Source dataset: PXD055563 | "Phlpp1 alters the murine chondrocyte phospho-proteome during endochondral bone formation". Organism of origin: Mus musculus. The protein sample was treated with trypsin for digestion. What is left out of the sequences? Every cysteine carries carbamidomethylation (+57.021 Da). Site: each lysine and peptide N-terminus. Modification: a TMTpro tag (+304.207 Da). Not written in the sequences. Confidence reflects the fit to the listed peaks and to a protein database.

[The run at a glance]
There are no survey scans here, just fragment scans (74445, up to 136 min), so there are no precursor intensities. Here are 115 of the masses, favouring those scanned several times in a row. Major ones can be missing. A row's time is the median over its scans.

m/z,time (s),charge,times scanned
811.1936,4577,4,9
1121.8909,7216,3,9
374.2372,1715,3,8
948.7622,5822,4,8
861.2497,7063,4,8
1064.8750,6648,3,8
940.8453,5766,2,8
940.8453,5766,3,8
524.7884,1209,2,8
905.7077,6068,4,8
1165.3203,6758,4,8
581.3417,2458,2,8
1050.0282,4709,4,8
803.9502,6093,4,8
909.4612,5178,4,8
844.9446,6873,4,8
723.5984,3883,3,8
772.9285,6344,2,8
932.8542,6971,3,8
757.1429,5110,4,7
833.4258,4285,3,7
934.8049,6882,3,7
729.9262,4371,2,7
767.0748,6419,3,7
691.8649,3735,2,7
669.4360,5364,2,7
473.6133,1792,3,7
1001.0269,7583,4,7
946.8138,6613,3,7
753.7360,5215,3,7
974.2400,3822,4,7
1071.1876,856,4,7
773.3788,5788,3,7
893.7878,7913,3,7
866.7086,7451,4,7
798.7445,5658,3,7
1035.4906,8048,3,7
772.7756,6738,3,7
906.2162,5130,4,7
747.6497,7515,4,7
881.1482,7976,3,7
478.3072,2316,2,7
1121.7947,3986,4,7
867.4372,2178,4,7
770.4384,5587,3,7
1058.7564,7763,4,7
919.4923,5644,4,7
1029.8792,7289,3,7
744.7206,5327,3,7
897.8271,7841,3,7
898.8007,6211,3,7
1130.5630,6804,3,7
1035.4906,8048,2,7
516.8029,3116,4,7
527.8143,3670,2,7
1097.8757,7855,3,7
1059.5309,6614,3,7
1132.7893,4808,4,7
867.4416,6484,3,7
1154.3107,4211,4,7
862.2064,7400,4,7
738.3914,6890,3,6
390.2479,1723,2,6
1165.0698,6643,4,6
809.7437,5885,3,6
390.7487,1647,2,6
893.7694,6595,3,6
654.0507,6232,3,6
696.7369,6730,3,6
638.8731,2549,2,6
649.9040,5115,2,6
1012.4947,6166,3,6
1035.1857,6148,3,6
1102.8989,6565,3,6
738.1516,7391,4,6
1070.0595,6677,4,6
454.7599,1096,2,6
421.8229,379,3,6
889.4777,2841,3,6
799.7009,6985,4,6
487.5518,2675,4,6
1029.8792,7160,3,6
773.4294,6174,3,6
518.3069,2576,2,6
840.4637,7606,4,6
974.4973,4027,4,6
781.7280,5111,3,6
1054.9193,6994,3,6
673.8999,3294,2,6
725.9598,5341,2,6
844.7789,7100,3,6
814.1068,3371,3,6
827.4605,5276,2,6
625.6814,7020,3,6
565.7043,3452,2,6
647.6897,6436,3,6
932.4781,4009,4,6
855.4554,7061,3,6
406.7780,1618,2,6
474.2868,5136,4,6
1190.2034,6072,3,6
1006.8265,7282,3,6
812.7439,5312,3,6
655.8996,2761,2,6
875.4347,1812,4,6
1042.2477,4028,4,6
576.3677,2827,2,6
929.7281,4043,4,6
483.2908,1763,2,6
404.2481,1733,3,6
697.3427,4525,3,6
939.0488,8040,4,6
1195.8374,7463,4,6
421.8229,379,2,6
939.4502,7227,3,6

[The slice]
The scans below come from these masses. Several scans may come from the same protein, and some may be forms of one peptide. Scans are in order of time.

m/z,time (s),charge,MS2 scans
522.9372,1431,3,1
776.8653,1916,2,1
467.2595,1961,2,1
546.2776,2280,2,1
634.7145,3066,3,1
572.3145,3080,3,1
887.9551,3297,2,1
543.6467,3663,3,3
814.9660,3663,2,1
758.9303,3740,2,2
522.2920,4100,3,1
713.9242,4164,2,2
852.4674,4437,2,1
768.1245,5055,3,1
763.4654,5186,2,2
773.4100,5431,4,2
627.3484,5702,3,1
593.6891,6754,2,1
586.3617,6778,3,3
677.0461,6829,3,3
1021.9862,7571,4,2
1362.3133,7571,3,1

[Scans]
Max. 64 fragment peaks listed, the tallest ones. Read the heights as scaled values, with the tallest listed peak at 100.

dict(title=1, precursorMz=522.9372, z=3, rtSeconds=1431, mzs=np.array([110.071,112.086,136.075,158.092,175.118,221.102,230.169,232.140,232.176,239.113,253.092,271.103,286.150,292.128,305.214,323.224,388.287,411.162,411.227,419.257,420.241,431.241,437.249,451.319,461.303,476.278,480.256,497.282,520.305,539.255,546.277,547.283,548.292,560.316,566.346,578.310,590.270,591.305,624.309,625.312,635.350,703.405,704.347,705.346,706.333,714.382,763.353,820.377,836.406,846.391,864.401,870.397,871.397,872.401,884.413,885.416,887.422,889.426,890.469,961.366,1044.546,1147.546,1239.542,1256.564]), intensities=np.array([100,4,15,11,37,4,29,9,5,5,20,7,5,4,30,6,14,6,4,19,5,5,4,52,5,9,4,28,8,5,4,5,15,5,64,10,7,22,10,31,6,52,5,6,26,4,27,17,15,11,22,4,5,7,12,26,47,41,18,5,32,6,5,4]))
Interpretation: NGDDGTHDK (prob. 0.99)
Explained peaks: 110.071 = immonium H, 305.214 = intact tag, 411.162 = int DGTH, 419.257 = b1, 431.241 = y5^2+, 451.319 = y1, 476.278 = b2, 566.346 = y2, 591.305 = b3, 703.405 = y3, 706.333 = b4, 763.353 = b5, 836.406 = a6, 846.391 = b6-H2O, 864.401 = b6

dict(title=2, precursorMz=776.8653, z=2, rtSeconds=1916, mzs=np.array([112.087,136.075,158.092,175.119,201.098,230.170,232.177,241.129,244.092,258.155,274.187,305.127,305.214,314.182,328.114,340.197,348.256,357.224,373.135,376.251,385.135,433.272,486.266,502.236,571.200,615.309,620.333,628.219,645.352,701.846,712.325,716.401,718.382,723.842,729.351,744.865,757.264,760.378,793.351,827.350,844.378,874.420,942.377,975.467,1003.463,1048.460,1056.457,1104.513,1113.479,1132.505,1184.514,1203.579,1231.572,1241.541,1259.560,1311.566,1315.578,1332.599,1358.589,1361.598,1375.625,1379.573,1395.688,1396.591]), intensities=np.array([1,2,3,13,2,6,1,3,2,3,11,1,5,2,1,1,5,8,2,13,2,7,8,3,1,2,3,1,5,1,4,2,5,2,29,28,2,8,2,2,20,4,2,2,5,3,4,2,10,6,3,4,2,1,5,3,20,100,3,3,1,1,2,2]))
Interpretation: AGPDDNEEVM[Oxidation]R (prob. 0.99)
Explained peaks: 112.087 = immonium R-NH3, 158.092 = y1-NH3, 175.119 = y1, 258.155 = y2-CH4SO, 305.127 = y2-NH3, 305.214 = intact tag, 348.256 = a1, 357.224 = y3-CH4SO, 376.251 = b1, 433.272 = b2, 486.266 = y4-CH4SO, 615.309 = y5-CH4SO, 645.352 = b4, 729.351 = y6-CH4SO, 744.865 = p-CH4SO^2+, 760.378 = b5, 793.351 = y6, 844.378 = y7-CH4SO, 874.420 = b6, 975.467 = a7, 1003.463 = b7, 1056.457 = y9-CH4SO, 1104.513 = a8, 1113.479 = y10-CH4SO, 1132.505 = b8, 1203.579 = a9, 1231.572 = b9

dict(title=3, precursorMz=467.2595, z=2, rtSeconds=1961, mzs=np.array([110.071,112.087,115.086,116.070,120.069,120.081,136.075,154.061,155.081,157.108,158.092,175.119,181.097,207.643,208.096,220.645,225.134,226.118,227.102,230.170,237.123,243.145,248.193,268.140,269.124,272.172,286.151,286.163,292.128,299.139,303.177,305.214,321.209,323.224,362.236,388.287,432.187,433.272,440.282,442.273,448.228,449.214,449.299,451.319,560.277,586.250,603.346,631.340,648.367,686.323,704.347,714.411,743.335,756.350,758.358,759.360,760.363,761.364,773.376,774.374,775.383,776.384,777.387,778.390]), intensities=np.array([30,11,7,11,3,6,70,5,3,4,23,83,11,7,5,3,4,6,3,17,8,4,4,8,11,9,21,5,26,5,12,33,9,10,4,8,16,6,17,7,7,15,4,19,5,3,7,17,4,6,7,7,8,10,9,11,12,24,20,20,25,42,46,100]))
Interpretation: unidentified

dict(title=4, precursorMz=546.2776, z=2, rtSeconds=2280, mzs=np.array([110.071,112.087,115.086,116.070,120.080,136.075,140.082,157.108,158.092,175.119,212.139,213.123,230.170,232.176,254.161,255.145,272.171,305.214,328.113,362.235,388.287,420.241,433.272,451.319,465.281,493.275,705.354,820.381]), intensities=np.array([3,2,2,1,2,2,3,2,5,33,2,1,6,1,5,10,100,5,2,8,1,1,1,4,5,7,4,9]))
Interpretation: GMPDDPR (prob. 0.98)
Explained peaks: 112.087 = immonium R-NH3, 157.108 = y1-H2O, 158.092 = y1-NH3, 175.119 = y1, 254.161 = y2-H2O, 255.145 = y2-NH3, 272.171 = y2, 305.214 = intact tag, 328.113 = int PDD, 362.235 = b1, 465.281 = a2, 493.275 = b2, 705.354 = b4, 820.381 = b5

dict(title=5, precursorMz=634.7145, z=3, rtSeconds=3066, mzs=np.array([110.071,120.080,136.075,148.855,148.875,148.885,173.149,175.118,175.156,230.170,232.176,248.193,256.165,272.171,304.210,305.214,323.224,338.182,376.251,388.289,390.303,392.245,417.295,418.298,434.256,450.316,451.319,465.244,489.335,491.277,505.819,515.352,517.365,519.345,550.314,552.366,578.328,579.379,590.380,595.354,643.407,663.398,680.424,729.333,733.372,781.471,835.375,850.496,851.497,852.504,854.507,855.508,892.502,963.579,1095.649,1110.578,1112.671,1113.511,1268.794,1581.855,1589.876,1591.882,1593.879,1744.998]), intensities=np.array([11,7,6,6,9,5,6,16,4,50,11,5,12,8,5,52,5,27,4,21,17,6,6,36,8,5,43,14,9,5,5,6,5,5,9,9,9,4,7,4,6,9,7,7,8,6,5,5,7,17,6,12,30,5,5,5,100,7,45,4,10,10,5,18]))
Interpretation: CIKPNETK (prob. 0.90)
Explained peaks: 305.214 = intact tag, 451.319 = y1, 465.244 = b1, 505.819 = b3^2+, 552.366 = y2, 578.328 = b2, 663.398 = y3-H2O, 892.502 = y5

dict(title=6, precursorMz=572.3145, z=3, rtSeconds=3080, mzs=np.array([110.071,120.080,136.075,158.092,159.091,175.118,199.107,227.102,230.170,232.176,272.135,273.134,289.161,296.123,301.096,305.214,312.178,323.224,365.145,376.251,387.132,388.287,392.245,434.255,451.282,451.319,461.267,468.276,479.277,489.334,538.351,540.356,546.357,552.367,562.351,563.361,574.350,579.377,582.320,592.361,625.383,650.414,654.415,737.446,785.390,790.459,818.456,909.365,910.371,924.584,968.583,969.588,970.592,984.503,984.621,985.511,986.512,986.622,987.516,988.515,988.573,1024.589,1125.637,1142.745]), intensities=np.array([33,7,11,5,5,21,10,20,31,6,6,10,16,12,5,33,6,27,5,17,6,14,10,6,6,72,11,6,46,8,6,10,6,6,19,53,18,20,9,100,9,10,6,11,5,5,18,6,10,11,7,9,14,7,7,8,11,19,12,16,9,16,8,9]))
Interpretation: SSLPECSAQK (prob. 0.99)
Explained peaks: 305.214 = intact tag, 387.132 = int PEC, 392.245 = b1, 451.282 = a2, 451.319 = y1, 461.267 = b2-H2O, 479.277 = b2, 562.351 = y2-NH3, 574.350 = b3-H2O, 579.377 = y2, 592.361 = b3, 650.414 = y3, 737.446 = y4, 790.459 = a5, 818.456 = b5

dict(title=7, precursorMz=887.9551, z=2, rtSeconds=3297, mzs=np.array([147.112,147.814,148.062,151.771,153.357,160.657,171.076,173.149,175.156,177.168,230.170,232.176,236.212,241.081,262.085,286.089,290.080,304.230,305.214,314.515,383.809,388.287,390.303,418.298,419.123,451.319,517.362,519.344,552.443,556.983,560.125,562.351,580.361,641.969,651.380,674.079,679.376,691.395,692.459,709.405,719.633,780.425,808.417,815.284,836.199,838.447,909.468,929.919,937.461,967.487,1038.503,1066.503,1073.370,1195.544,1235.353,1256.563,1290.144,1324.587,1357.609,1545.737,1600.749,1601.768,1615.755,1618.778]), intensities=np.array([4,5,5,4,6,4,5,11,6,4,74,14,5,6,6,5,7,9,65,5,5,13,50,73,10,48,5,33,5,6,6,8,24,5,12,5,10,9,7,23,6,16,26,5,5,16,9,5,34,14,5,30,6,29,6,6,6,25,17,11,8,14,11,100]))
Interpretation: LTCEEEEEK (prob. 0.99)
Explained peaks: 262.085 = int TC, 290.080 = int CE, 305.214 = intact tag, 390.303 = a1, 418.298 = b1, 419.123 = int CEE, 451.319 = y1, 519.344 = b2, 562.351 = y2-H2O, 580.361 = y2, 651.380 = a3, 679.376 = b3, 691.395 = y3-H2O, 709.405 = y3, 780.425 = a4, 808.417 = b4, 838.447 = y4, 909.468 = a5, 937.461 = b5, 967.487 = y5, 1038.503 = a6, 1066.503 = b6, 1195.544 = b7, 1256.563 = y7, 1324.587 = b8, 1357.609 = y8

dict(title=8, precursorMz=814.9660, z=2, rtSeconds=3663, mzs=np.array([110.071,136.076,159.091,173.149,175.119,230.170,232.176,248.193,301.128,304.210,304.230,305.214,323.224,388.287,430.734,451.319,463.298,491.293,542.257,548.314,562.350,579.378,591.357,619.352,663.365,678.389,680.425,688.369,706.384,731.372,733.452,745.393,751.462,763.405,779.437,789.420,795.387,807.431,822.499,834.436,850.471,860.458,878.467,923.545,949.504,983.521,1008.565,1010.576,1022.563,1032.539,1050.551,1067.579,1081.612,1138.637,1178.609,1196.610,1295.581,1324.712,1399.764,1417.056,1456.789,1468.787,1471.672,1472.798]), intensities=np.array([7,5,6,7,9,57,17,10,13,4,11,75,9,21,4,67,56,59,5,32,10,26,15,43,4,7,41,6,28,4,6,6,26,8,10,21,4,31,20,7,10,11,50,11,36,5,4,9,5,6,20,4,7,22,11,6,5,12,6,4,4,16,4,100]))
Interpretation: WGASTAATQK (prob. 0.99)
Explained peaks: 159.091 = immonium W, 305.214 = intact tag, 451.319 = y1, 463.298 = a1, 491.293 = b1, 548.314 = b2, 562.350 = y2-NH3, 579.378 = y2, 591.357 = a3, 619.352 = b3, 678.389 = a4, 680.425 = y3, 688.369 = b4-H2O, 706.384 = b4, 733.452 = y4-H2O, 751.462 = y4, 779.437 = a5, 789.420 = b5-H2O, 807.431 = b5, 822.499 = y5, 850.471 = a6, 860.458 = b6-H2O, 878.467 = b6, 923.545 = y6, 949.504 = b7, 1010.576 = y7, 1022.563 = a8, 1032.539 = b8-H2O, 1050.551 = b8, 1081.612 = y8, 1138.637 = y9, 1178.609 = b9

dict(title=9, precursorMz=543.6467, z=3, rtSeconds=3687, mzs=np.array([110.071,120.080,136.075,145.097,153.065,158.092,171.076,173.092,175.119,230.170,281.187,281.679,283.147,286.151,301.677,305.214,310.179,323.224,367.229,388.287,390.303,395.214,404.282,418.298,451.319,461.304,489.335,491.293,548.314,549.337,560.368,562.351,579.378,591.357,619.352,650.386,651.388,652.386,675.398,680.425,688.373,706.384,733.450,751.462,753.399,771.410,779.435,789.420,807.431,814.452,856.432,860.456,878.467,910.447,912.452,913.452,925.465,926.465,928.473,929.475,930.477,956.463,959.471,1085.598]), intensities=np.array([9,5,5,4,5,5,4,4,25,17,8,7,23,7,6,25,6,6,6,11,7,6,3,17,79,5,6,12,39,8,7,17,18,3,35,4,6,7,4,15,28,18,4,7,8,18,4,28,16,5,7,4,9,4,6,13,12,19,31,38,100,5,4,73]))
The same neutral mass as scan 8, in a different charge state and at about the same time. The peaks in common include scan 8's b3, b4, b5, b6, y1, y2, y3 and y4.
Interpretation: WGASTAATQK (prob. 0.99)
Explained peaks: 281.679 = y2-NH3^2+, 305.214 = intact tag, 367.229 = y4-H2O^2+, 451.319 = y1, 491.293 = b1, 548.314 = b2, 562.351 = y2-NH3, 579.378 = y2, 591.357 = a3, 619.352 = b3, 680.425 = y3, 688.373 = b4-H2O, 706.384 = b4, 733.450 = y4-H2O, 751.462 = y4, 779.435 = a5, 789.420 = b5-H2O, 807.431 = b5, 860.456 = b6-H2O, 878.467 = b6

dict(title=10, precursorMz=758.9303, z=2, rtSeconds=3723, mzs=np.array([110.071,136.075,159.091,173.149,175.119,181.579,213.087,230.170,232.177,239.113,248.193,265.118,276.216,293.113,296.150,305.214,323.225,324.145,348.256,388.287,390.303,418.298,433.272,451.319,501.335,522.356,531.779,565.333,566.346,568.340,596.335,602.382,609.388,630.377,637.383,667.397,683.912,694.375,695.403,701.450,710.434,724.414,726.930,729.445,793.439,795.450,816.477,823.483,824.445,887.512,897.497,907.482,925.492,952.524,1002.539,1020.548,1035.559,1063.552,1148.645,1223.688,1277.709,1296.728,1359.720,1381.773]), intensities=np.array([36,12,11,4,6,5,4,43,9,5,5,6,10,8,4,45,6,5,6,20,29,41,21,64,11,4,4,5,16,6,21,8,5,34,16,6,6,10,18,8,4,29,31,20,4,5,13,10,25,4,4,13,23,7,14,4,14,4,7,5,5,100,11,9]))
Interpretation: LM[Oxidation]EVSADK (prob. 0.99)
Explained peaks: 305.214 = intact tag, 390.303 = a1, 418.298 = b1, 451.319 = y1, 501.335 = b2-CH4SO, 565.333 = b2, 566.346 = y2, 630.377 = b3-CH4SO, 637.383 = y3, 694.375 = b3, 724.414 = y4, 726.930 = p-CH4SO^2+, 729.445 = b4-CH4SO, 793.439 = b4, 816.477 = b5-CH4SO, 823.483 = y5, 887.512 = b6-CH4SO, 952.524 = y6, 1002.539 = b7-CH4SO, 1035.559 = y7-CH4SO

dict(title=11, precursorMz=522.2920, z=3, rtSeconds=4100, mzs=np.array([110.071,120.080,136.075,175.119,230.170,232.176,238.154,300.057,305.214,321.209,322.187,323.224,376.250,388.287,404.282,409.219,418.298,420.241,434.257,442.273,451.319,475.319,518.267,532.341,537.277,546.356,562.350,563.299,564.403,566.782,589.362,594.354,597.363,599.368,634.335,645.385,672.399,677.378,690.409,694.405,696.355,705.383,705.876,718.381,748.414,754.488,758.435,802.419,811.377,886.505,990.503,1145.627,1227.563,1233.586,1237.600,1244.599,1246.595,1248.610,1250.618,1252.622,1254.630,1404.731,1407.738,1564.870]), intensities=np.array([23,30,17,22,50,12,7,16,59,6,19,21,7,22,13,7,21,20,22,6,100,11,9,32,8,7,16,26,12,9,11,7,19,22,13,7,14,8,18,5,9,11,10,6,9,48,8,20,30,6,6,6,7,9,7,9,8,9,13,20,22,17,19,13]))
Interpretation: unknown

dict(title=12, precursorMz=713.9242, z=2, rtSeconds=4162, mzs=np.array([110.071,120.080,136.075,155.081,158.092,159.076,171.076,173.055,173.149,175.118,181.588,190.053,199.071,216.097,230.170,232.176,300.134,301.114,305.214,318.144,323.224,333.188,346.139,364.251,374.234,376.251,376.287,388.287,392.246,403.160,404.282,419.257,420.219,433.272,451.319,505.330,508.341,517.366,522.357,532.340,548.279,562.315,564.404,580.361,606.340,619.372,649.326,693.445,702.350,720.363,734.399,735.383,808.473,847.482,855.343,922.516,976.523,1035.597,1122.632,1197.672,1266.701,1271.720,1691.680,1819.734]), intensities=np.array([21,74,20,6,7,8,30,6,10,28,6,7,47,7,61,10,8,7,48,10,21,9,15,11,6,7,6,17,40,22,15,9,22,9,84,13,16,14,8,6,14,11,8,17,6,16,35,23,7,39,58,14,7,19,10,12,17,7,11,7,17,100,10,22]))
Interpretation: SLNDLEK (prob. 0.85); else SLNDIEK (prob. 0.15)
Leucine and isoleucine cannot be told apart here.
Explained peaks (best match): 305.214 = intact tag, 364.251 = a1, 392.246 = b1, 451.319 = y1, 505.330 = b2, 580.361 = y2, 619.372 = b3, 693.445 = y3, 734.399 = b4, 808.473 = y4, 847.482 = b5, 922.516 = y5, 976.523 = b6, 1035.597 = y6

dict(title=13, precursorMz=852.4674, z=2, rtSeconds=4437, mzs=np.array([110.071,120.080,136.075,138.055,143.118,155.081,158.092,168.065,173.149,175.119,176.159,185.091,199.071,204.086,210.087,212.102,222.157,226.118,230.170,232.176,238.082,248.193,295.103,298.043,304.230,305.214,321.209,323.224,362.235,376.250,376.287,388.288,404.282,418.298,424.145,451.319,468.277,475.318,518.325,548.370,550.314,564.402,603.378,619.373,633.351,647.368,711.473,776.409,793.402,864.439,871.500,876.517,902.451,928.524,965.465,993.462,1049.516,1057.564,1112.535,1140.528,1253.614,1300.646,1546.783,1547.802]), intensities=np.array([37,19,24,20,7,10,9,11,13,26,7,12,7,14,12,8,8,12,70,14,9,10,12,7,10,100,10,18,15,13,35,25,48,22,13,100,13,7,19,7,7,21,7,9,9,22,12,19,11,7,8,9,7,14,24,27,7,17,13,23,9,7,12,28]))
Interpretation: VNEEGCFIK (prob. 0.99)
Explained peaks: 120.080 = immonium F, 305.214 = intact tag, 376.287 = a1, 404.282 = b1, 451.319 = y1, 518.325 = b2, 564.402 = y2, 619.373 = a3, 647.368 = b3, 711.473 = y3, 776.409 = b4, 871.500 = y4, 928.524 = y5, 965.465 = a6, 993.462 = b6, 1057.564 = y6, 1112.535 = a7, 1140.528 = b7, 1253.614 = b8, 1300.646 = y8

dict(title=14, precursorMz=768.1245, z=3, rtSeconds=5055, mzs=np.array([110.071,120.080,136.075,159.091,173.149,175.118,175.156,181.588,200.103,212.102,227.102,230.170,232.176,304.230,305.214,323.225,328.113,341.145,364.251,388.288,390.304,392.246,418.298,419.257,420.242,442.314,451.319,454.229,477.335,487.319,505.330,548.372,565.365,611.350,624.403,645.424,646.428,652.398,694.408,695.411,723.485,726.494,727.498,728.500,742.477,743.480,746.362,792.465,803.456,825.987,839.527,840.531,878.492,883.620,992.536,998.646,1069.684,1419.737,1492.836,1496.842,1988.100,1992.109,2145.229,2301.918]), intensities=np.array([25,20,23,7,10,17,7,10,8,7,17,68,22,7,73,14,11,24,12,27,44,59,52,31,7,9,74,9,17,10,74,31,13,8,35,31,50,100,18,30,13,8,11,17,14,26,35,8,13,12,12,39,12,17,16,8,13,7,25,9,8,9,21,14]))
Interpretation: SLFPENLQADKK (prob. 0.99)
Explained peaks: 120.080 = immonium F, 305.214 = intact tag, 341.145 = int PEN, 364.251 = a1, 392.246 = b1, 442.314 = y2^2+, 451.319 = y1, 454.229 = int PENL, 477.335 = a2, 487.319 = b2-H2O, 505.330 = b2, 624.403 = a3, 652.398 = b3, 825.987 = y9^2+, 878.492 = b5, 883.620 = y2, 992.536 = b6, 998.646 = y3, 1069.684 = y4, 1419.737 = b10

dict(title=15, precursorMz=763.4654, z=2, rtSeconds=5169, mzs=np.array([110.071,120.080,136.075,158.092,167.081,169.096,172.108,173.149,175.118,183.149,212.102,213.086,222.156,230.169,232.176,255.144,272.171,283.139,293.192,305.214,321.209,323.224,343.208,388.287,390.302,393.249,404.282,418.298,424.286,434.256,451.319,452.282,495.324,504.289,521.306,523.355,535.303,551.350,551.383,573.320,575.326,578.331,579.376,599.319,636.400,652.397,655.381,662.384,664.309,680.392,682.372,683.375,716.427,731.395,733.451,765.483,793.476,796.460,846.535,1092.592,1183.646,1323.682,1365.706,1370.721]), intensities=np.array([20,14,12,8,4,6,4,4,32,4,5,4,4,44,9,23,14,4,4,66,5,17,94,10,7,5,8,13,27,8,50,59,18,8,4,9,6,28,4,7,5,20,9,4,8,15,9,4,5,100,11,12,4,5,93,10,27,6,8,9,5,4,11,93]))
Interpretation: FVEIPGQK (prob. 0.99)
Explained peaks: 120.080 = immonium F, 283.139 = int PGQ, 305.214 = intact tag, 424.286 = a1, 451.319 = y1, 452.282 = b1, 523.355 = a2, 551.350 = b2, 579.376 = y2, 636.400 = y3, 652.397 = a3, 662.384 = b3-H2O, 680.392 = b3, 716.427 = y4-NH3, 733.451 = y4, 765.483 = a4, 793.476 = b4, 846.535 = y5

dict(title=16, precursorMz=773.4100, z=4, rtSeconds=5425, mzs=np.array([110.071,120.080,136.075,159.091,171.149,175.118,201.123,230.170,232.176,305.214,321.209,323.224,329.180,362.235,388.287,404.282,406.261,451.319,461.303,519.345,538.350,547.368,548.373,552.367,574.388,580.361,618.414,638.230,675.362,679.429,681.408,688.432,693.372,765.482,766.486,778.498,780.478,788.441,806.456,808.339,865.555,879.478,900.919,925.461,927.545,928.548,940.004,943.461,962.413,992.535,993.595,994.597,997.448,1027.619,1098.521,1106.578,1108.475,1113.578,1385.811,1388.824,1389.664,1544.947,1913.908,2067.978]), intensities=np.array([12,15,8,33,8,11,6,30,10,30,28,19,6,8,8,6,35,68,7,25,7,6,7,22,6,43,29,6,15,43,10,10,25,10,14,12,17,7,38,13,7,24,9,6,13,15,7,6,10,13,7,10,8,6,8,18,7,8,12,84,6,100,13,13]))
Interpretation: GETTLWNPGCDHAGIATQVVVEK (prob. 0.99)
Explained peaks: 110.071 = immonium H, 159.091 = immonium W, 305.214 = intact tag, 329.180 = int TQV, 362.235 = b1, 451.319 = y1, 580.361 = y2, 638.230 = int PGCDHA, 675.362 = b4-H2O, 679.429 = y3, 693.372 = b4, 778.498 = y4, 788.441 = b5-H2O, 806.456 = b5, 900.919 = b14^2+, 992.535 = b6, 1098.521 = b18-H2O^2+, 1106.578 = b7, 1913.908 = b15, 2067.978 = b17-H2O
Probable second peptide in the scan: TIVFVETK, 2+, precursor 772.98. Ions: 519.345 = b2, 552.367 = y2, 618.414 = b3, 681.408 = y3, 765.482 = b4, 780.478 = y4, 927.545 = y5, 993.595 = b6

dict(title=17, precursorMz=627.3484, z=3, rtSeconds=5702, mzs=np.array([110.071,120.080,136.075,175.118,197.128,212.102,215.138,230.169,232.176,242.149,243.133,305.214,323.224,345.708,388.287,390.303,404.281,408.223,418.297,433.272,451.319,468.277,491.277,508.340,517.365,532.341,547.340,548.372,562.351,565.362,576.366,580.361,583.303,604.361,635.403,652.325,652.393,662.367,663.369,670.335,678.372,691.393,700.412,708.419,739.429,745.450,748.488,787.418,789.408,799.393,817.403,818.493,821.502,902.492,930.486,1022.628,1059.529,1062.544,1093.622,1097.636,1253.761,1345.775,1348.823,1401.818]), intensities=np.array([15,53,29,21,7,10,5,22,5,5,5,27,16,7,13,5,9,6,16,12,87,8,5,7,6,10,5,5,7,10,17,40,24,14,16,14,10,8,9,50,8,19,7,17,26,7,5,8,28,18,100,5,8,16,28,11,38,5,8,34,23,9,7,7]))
Interpretation: YDSFIELQEK (prob. 0.99)
Explained peaks: 120.080 = immonium F, 136.075 = immonium Y, 215.138 = int IE-CO, 242.149 = int LQ, 243.133 = int IE, 305.214 = intact tag, 345.708 = y3-H2O^2+, 451.319 = y1, 468.277 = b1, 562.351 = y2-H2O, 580.361 = y2, 583.303 = b2, 652.325 = b3-H2O, 670.335 = b3, 691.393 = y3-NH3, 708.419 = y3, 789.408 = a4, 799.393 = b4-H2O, 817.403 = b4, 821.502 = y4, 930.486 = b5, 1059.529 = b6
Probable second peptide in the scan: SALYYVDLSGGK, 3+, precursor 627.69. Ions: 508.340 = y2, 565.362 = y3, 576.366 = b3, 652.393 = y4, 739.429 = b4, 902.492 = b5

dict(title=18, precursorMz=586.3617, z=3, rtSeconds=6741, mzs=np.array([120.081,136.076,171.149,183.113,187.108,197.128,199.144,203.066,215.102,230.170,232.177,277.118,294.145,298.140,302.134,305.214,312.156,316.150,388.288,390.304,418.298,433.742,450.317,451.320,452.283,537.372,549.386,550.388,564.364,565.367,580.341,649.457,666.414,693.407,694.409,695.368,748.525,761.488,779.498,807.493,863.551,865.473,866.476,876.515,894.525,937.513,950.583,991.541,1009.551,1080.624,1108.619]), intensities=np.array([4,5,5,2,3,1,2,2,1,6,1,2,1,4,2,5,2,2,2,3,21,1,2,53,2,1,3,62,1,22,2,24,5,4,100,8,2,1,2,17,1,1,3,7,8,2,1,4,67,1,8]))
Interpretation: LFEISDVVVK (prob. 0.99)
Explained peaks: 120.081 = immonium F, 171.149 = int VV-CO, 187.108 = int DV-CO, 199.144 = int VV, 203.066 = int SD, 215.102 = int DV, 277.118 = int FE, 298.140 = int ISD-H2O, 302.134 = int SDV, 305.214 = intact tag, 316.150 = int ISD, 390.304 = a1, 418.298 = b1, 451.320 = y1, 537.372 = a2, 550.388 = y2, 565.367 = b2, 649.457 = y3, 666.414 = a3, 694.409 = b3, 748.525 = y4, 779.498 = a4, 807.493 = b4, 863.551 = y5, 876.515 = b5-H2O, 894.525 = b5, 950.583 = y6, 991.541 = b6-H2O, 1009.551 = b6, 1080.624 = a7, 1108.619 = b7

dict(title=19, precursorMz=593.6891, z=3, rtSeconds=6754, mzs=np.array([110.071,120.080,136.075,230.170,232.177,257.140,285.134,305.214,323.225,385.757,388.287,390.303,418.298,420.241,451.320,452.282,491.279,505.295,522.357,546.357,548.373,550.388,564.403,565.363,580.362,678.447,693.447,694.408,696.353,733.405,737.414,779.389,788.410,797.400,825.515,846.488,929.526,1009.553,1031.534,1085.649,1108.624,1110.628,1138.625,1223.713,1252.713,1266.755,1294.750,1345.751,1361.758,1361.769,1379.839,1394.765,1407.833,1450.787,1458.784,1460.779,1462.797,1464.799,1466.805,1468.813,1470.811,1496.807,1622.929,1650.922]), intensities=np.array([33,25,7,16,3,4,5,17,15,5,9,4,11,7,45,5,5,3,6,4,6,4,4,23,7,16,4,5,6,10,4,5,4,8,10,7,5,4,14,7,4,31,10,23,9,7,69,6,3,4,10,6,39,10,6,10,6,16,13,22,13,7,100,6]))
Interpretation: unknown

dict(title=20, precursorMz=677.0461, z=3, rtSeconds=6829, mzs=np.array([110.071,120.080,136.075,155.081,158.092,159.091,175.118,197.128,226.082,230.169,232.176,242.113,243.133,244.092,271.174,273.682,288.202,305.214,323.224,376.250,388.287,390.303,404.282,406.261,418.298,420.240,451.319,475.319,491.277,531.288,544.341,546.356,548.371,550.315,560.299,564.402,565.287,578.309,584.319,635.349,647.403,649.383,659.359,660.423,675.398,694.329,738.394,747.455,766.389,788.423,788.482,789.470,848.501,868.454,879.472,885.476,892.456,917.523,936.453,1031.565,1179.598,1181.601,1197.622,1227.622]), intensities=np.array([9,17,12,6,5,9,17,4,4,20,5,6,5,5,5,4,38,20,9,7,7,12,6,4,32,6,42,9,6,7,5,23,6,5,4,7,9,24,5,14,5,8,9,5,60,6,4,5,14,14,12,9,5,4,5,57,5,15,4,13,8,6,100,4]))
Interpretation: IQELENLPGSLAGDLR (prob. 0.99)
Explained peaks: 158.092 = y1-NH3, 175.118 = y1, 242.113 = int PGS, 244.092 = int AGD, 271.174 = y2-NH3, 288.202 = y2, 305.214 = intact tag, 390.303 = a1, 418.298 = b1, 531.288 = y5, 546.356 = b2, 647.403 = a3, 675.398 = b3, 788.423 = y8, 788.482 = b4, 868.454 = y9-NH3, 885.476 = y9, 917.523 = b5, 1031.565 = b6

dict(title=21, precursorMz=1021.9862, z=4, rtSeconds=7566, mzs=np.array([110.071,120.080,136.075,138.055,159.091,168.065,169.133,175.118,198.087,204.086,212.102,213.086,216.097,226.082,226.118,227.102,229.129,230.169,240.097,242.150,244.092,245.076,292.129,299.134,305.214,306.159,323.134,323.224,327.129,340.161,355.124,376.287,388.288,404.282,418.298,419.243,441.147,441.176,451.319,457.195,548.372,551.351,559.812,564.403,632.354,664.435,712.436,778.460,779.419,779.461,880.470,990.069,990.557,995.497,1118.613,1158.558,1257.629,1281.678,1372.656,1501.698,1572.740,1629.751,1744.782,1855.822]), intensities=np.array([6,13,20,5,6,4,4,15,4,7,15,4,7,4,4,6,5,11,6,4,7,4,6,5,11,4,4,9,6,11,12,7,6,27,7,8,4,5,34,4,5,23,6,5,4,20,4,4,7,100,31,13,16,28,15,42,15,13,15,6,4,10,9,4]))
Interpretation: VFLDPNQYQQDMTNTIQN[Deamidated]GAEDVYDTFNVIMR (prob. 0.85)
Explained peaks: 120.080 = immonium F, 136.075 = immonium Y, 175.118 = y1, 198.087 = int TN-H2O, 212.102 = int PN, 213.086 = int DP, 216.097 = int TN, 242.150 = int IQ, 244.092 = int QD, 245.076 = int ED, 292.129 = int QY, 305.214 = intact tag, 306.159 = y2, 327.129 = int DPN, 340.161 = int PNQ, 376.287 = a1, 404.282 = b1, 419.243 = y3, 551.351 = b2, 632.354 = y5, 664.435 = b3, 779.419 = y6, 779.461 = b4, 880.470 = y7, 990.557 = b6, 995.497 = y8, 1118.613 = b7, 1158.558 = y9, 1257.629 = y10, 1281.678 = b8, 1372.656 = y11, 1501.698 = y12, 1572.740 = y13, 1629.751 = y14, 1744.782 = y15, 1855.822 = y16-NH3

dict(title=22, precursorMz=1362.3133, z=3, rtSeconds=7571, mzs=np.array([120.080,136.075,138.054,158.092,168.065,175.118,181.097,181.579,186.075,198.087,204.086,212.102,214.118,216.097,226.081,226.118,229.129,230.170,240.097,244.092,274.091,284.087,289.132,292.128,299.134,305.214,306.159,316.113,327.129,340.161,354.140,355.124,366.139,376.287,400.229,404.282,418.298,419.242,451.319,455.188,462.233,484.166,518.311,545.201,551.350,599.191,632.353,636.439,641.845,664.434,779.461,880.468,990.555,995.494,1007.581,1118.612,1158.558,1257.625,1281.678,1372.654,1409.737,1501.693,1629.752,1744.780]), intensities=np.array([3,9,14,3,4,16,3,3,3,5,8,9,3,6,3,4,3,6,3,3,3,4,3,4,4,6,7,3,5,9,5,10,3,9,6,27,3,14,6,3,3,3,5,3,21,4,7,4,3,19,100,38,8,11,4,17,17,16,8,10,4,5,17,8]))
The same neutral mass as scan 21, in a different charge state and at about the same time. Recurring here: scan 21's y7, y8, y9, y10, y11, y12, y14 and y15.
Interpretation: VFLDPNQYQQDMTNTIQN[Deamidated]GAEDVYDTFNVIMR (prob. 0.90)
Explained peaks: 120.080 = immonium F, 136.075 = immonium Y, 158.092 = y1-NH3, 175.118 = y1, 198.087 = int TN-H2O, 212.102 = int PN, 214.118 = int NV, 216.097 = int TN, 244.092 = int QD, 289.132 = y2-NH3, 292.128 = int QY, 305.214 = intact tag, 306.159 = y2, 316.113 = int AED, 327.129 = int DPN, 340.161 = int PNQ, 376.287 = a1, 404.282 = b1, 419.242 = y3, 455.188 = int DPNQ, 462.233 = int TFNV, 518.311 = y4, 551.350 = b2, 632.353 = y5, 636.439 = a3, 664.434 = b3, 779.461 = b4, 880.468 = y7, 990.555 = b6, 995.494 = y8, 1118.612 = b7, 1158.558 = y9, 1257.625 = y10, 1281.678 = b8, 1372.654 = y11, 1409.737 = b9, 1501.693 = y12, 1629.752 = y14, 1744.780 = y15

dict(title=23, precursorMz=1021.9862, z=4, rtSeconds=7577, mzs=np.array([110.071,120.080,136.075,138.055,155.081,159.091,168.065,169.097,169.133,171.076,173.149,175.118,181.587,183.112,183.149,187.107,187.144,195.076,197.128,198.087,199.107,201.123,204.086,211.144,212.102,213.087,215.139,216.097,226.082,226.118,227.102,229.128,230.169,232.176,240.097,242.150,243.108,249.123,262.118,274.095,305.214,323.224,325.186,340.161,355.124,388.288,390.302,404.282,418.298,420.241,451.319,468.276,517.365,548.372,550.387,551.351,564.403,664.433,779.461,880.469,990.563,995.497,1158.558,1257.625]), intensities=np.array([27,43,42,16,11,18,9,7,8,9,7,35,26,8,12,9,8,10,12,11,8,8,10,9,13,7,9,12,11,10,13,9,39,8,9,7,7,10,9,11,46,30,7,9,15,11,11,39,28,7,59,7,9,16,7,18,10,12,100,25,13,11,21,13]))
Same precursor as scan 21 and at about the same time. Recurring here: scan 21's b3, b4, b6, y1, y7, y8, y9 and y10.
Interpretation: VFLDPNQYQQDMTNTIQN[Deamidated]GAEDVYDTFNVIMR (prob. 0.60); else VFLDPNQYQQDMTN[Deamidated]TIQNGAEDVYDTFNVIMR (prob. 0.15)
Explained peaks (best match): 120.080 = immonium F, 136.075 = immonium Y, 175.118 = y1, 305.214 = intact tag, 340.161 = int PNQ, 404.282 = b1, 551.351 = b2, 664.433 = b3, 779.461 = b4, 880.469 = y7, 990.563 = b6, 995.497 = y8, 1158.558 = y9, 1257.625 = y10

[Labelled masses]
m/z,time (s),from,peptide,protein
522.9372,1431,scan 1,NGDDGTHDK,Acin1
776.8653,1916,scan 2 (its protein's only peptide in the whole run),AGPDDNEEVM[Oxidation]R,Gtf2e1 (rests on one peptide)
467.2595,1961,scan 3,unlabelled,-
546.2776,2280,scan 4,GMPDDPR,Smarca4
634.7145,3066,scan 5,CIKPNETK,Myo1e (or a close relative)
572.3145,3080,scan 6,SSLPECSAQK,a variant or close relative of Acin1
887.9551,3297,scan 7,LTCEEEEEK,Smarca4 (or a close relative)
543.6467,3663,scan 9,WGASTAATQK,Acin1
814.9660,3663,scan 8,WGASTAATQK,Acin1
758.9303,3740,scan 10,LM[Oxidation]EVSADK,Ssb
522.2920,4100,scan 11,unlabelled,-
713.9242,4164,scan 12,SLNDLEK,Smarca4 (or a close relative)
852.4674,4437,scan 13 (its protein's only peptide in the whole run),VNEEGCFIK,Tspan6 (rests on one peptide)
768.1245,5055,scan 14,SLFPENLQADKK,Myo1e
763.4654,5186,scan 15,FVEIPGQK,Ssb
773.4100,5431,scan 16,GETTLWNPGCDHAGIATQVVVEK,Vars1
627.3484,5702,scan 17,YDSFIELQEK,Farsb
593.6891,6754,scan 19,unlabelled,-
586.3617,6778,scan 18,LFEISDVVVK,Farsb
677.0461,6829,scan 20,IQELENLPGSLAGDLR,Smarca4
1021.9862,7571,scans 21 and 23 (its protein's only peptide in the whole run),VFLDPNQYQQDMTNTIQN[Deamidated]GAEDVYDTFNVIMR,Aqr (rests on one peptide)
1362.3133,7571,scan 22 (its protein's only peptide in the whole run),VFLDPNQYQQDMTNTIQN[Deamidated]GAEDVYDTFNVIMR,Aqr (rests on one peptide)

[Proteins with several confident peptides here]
- Scans 1, 6, 8 and 9: 3 peptides of Apoptotic chromatin condensation inducer in the nucleus (Acin1, Q9JIX8) or of its close relatives.
- Scans 4, 7, 12 and 20: 4 peptides of SWI/SNF-related matrix-associated actin-dependent regulator of chromatin subfamily A member 4 (Smarca4, Q3TKT4). These scans cover residues 83-89, 382-397, 1324-1332 and 1487-1493 of its 1613 residues. 2 of the peptides could also come from a close relative.
- Scans 5 and 14: 2 peptides of Unconventional myosin-Ie (Myo1e, E9Q634). These scans cover residues 544-555 and 586-593 of its 1107 residues. 1 of the peptides could also come from a close relative.
- Scans 10 and 15: 2 peptides of Lupus La protein homolog (Ssb, P32067). These scans cover residues 79-86 and 167-174 of its 415 residues.
- Scans 17 and 18: 2 peptides of Phenylalanine--tRNA ligase beta subunit (Farsb, Q9WUA2). These scans cover residues 136-145 and 474-483 of its 589 residues.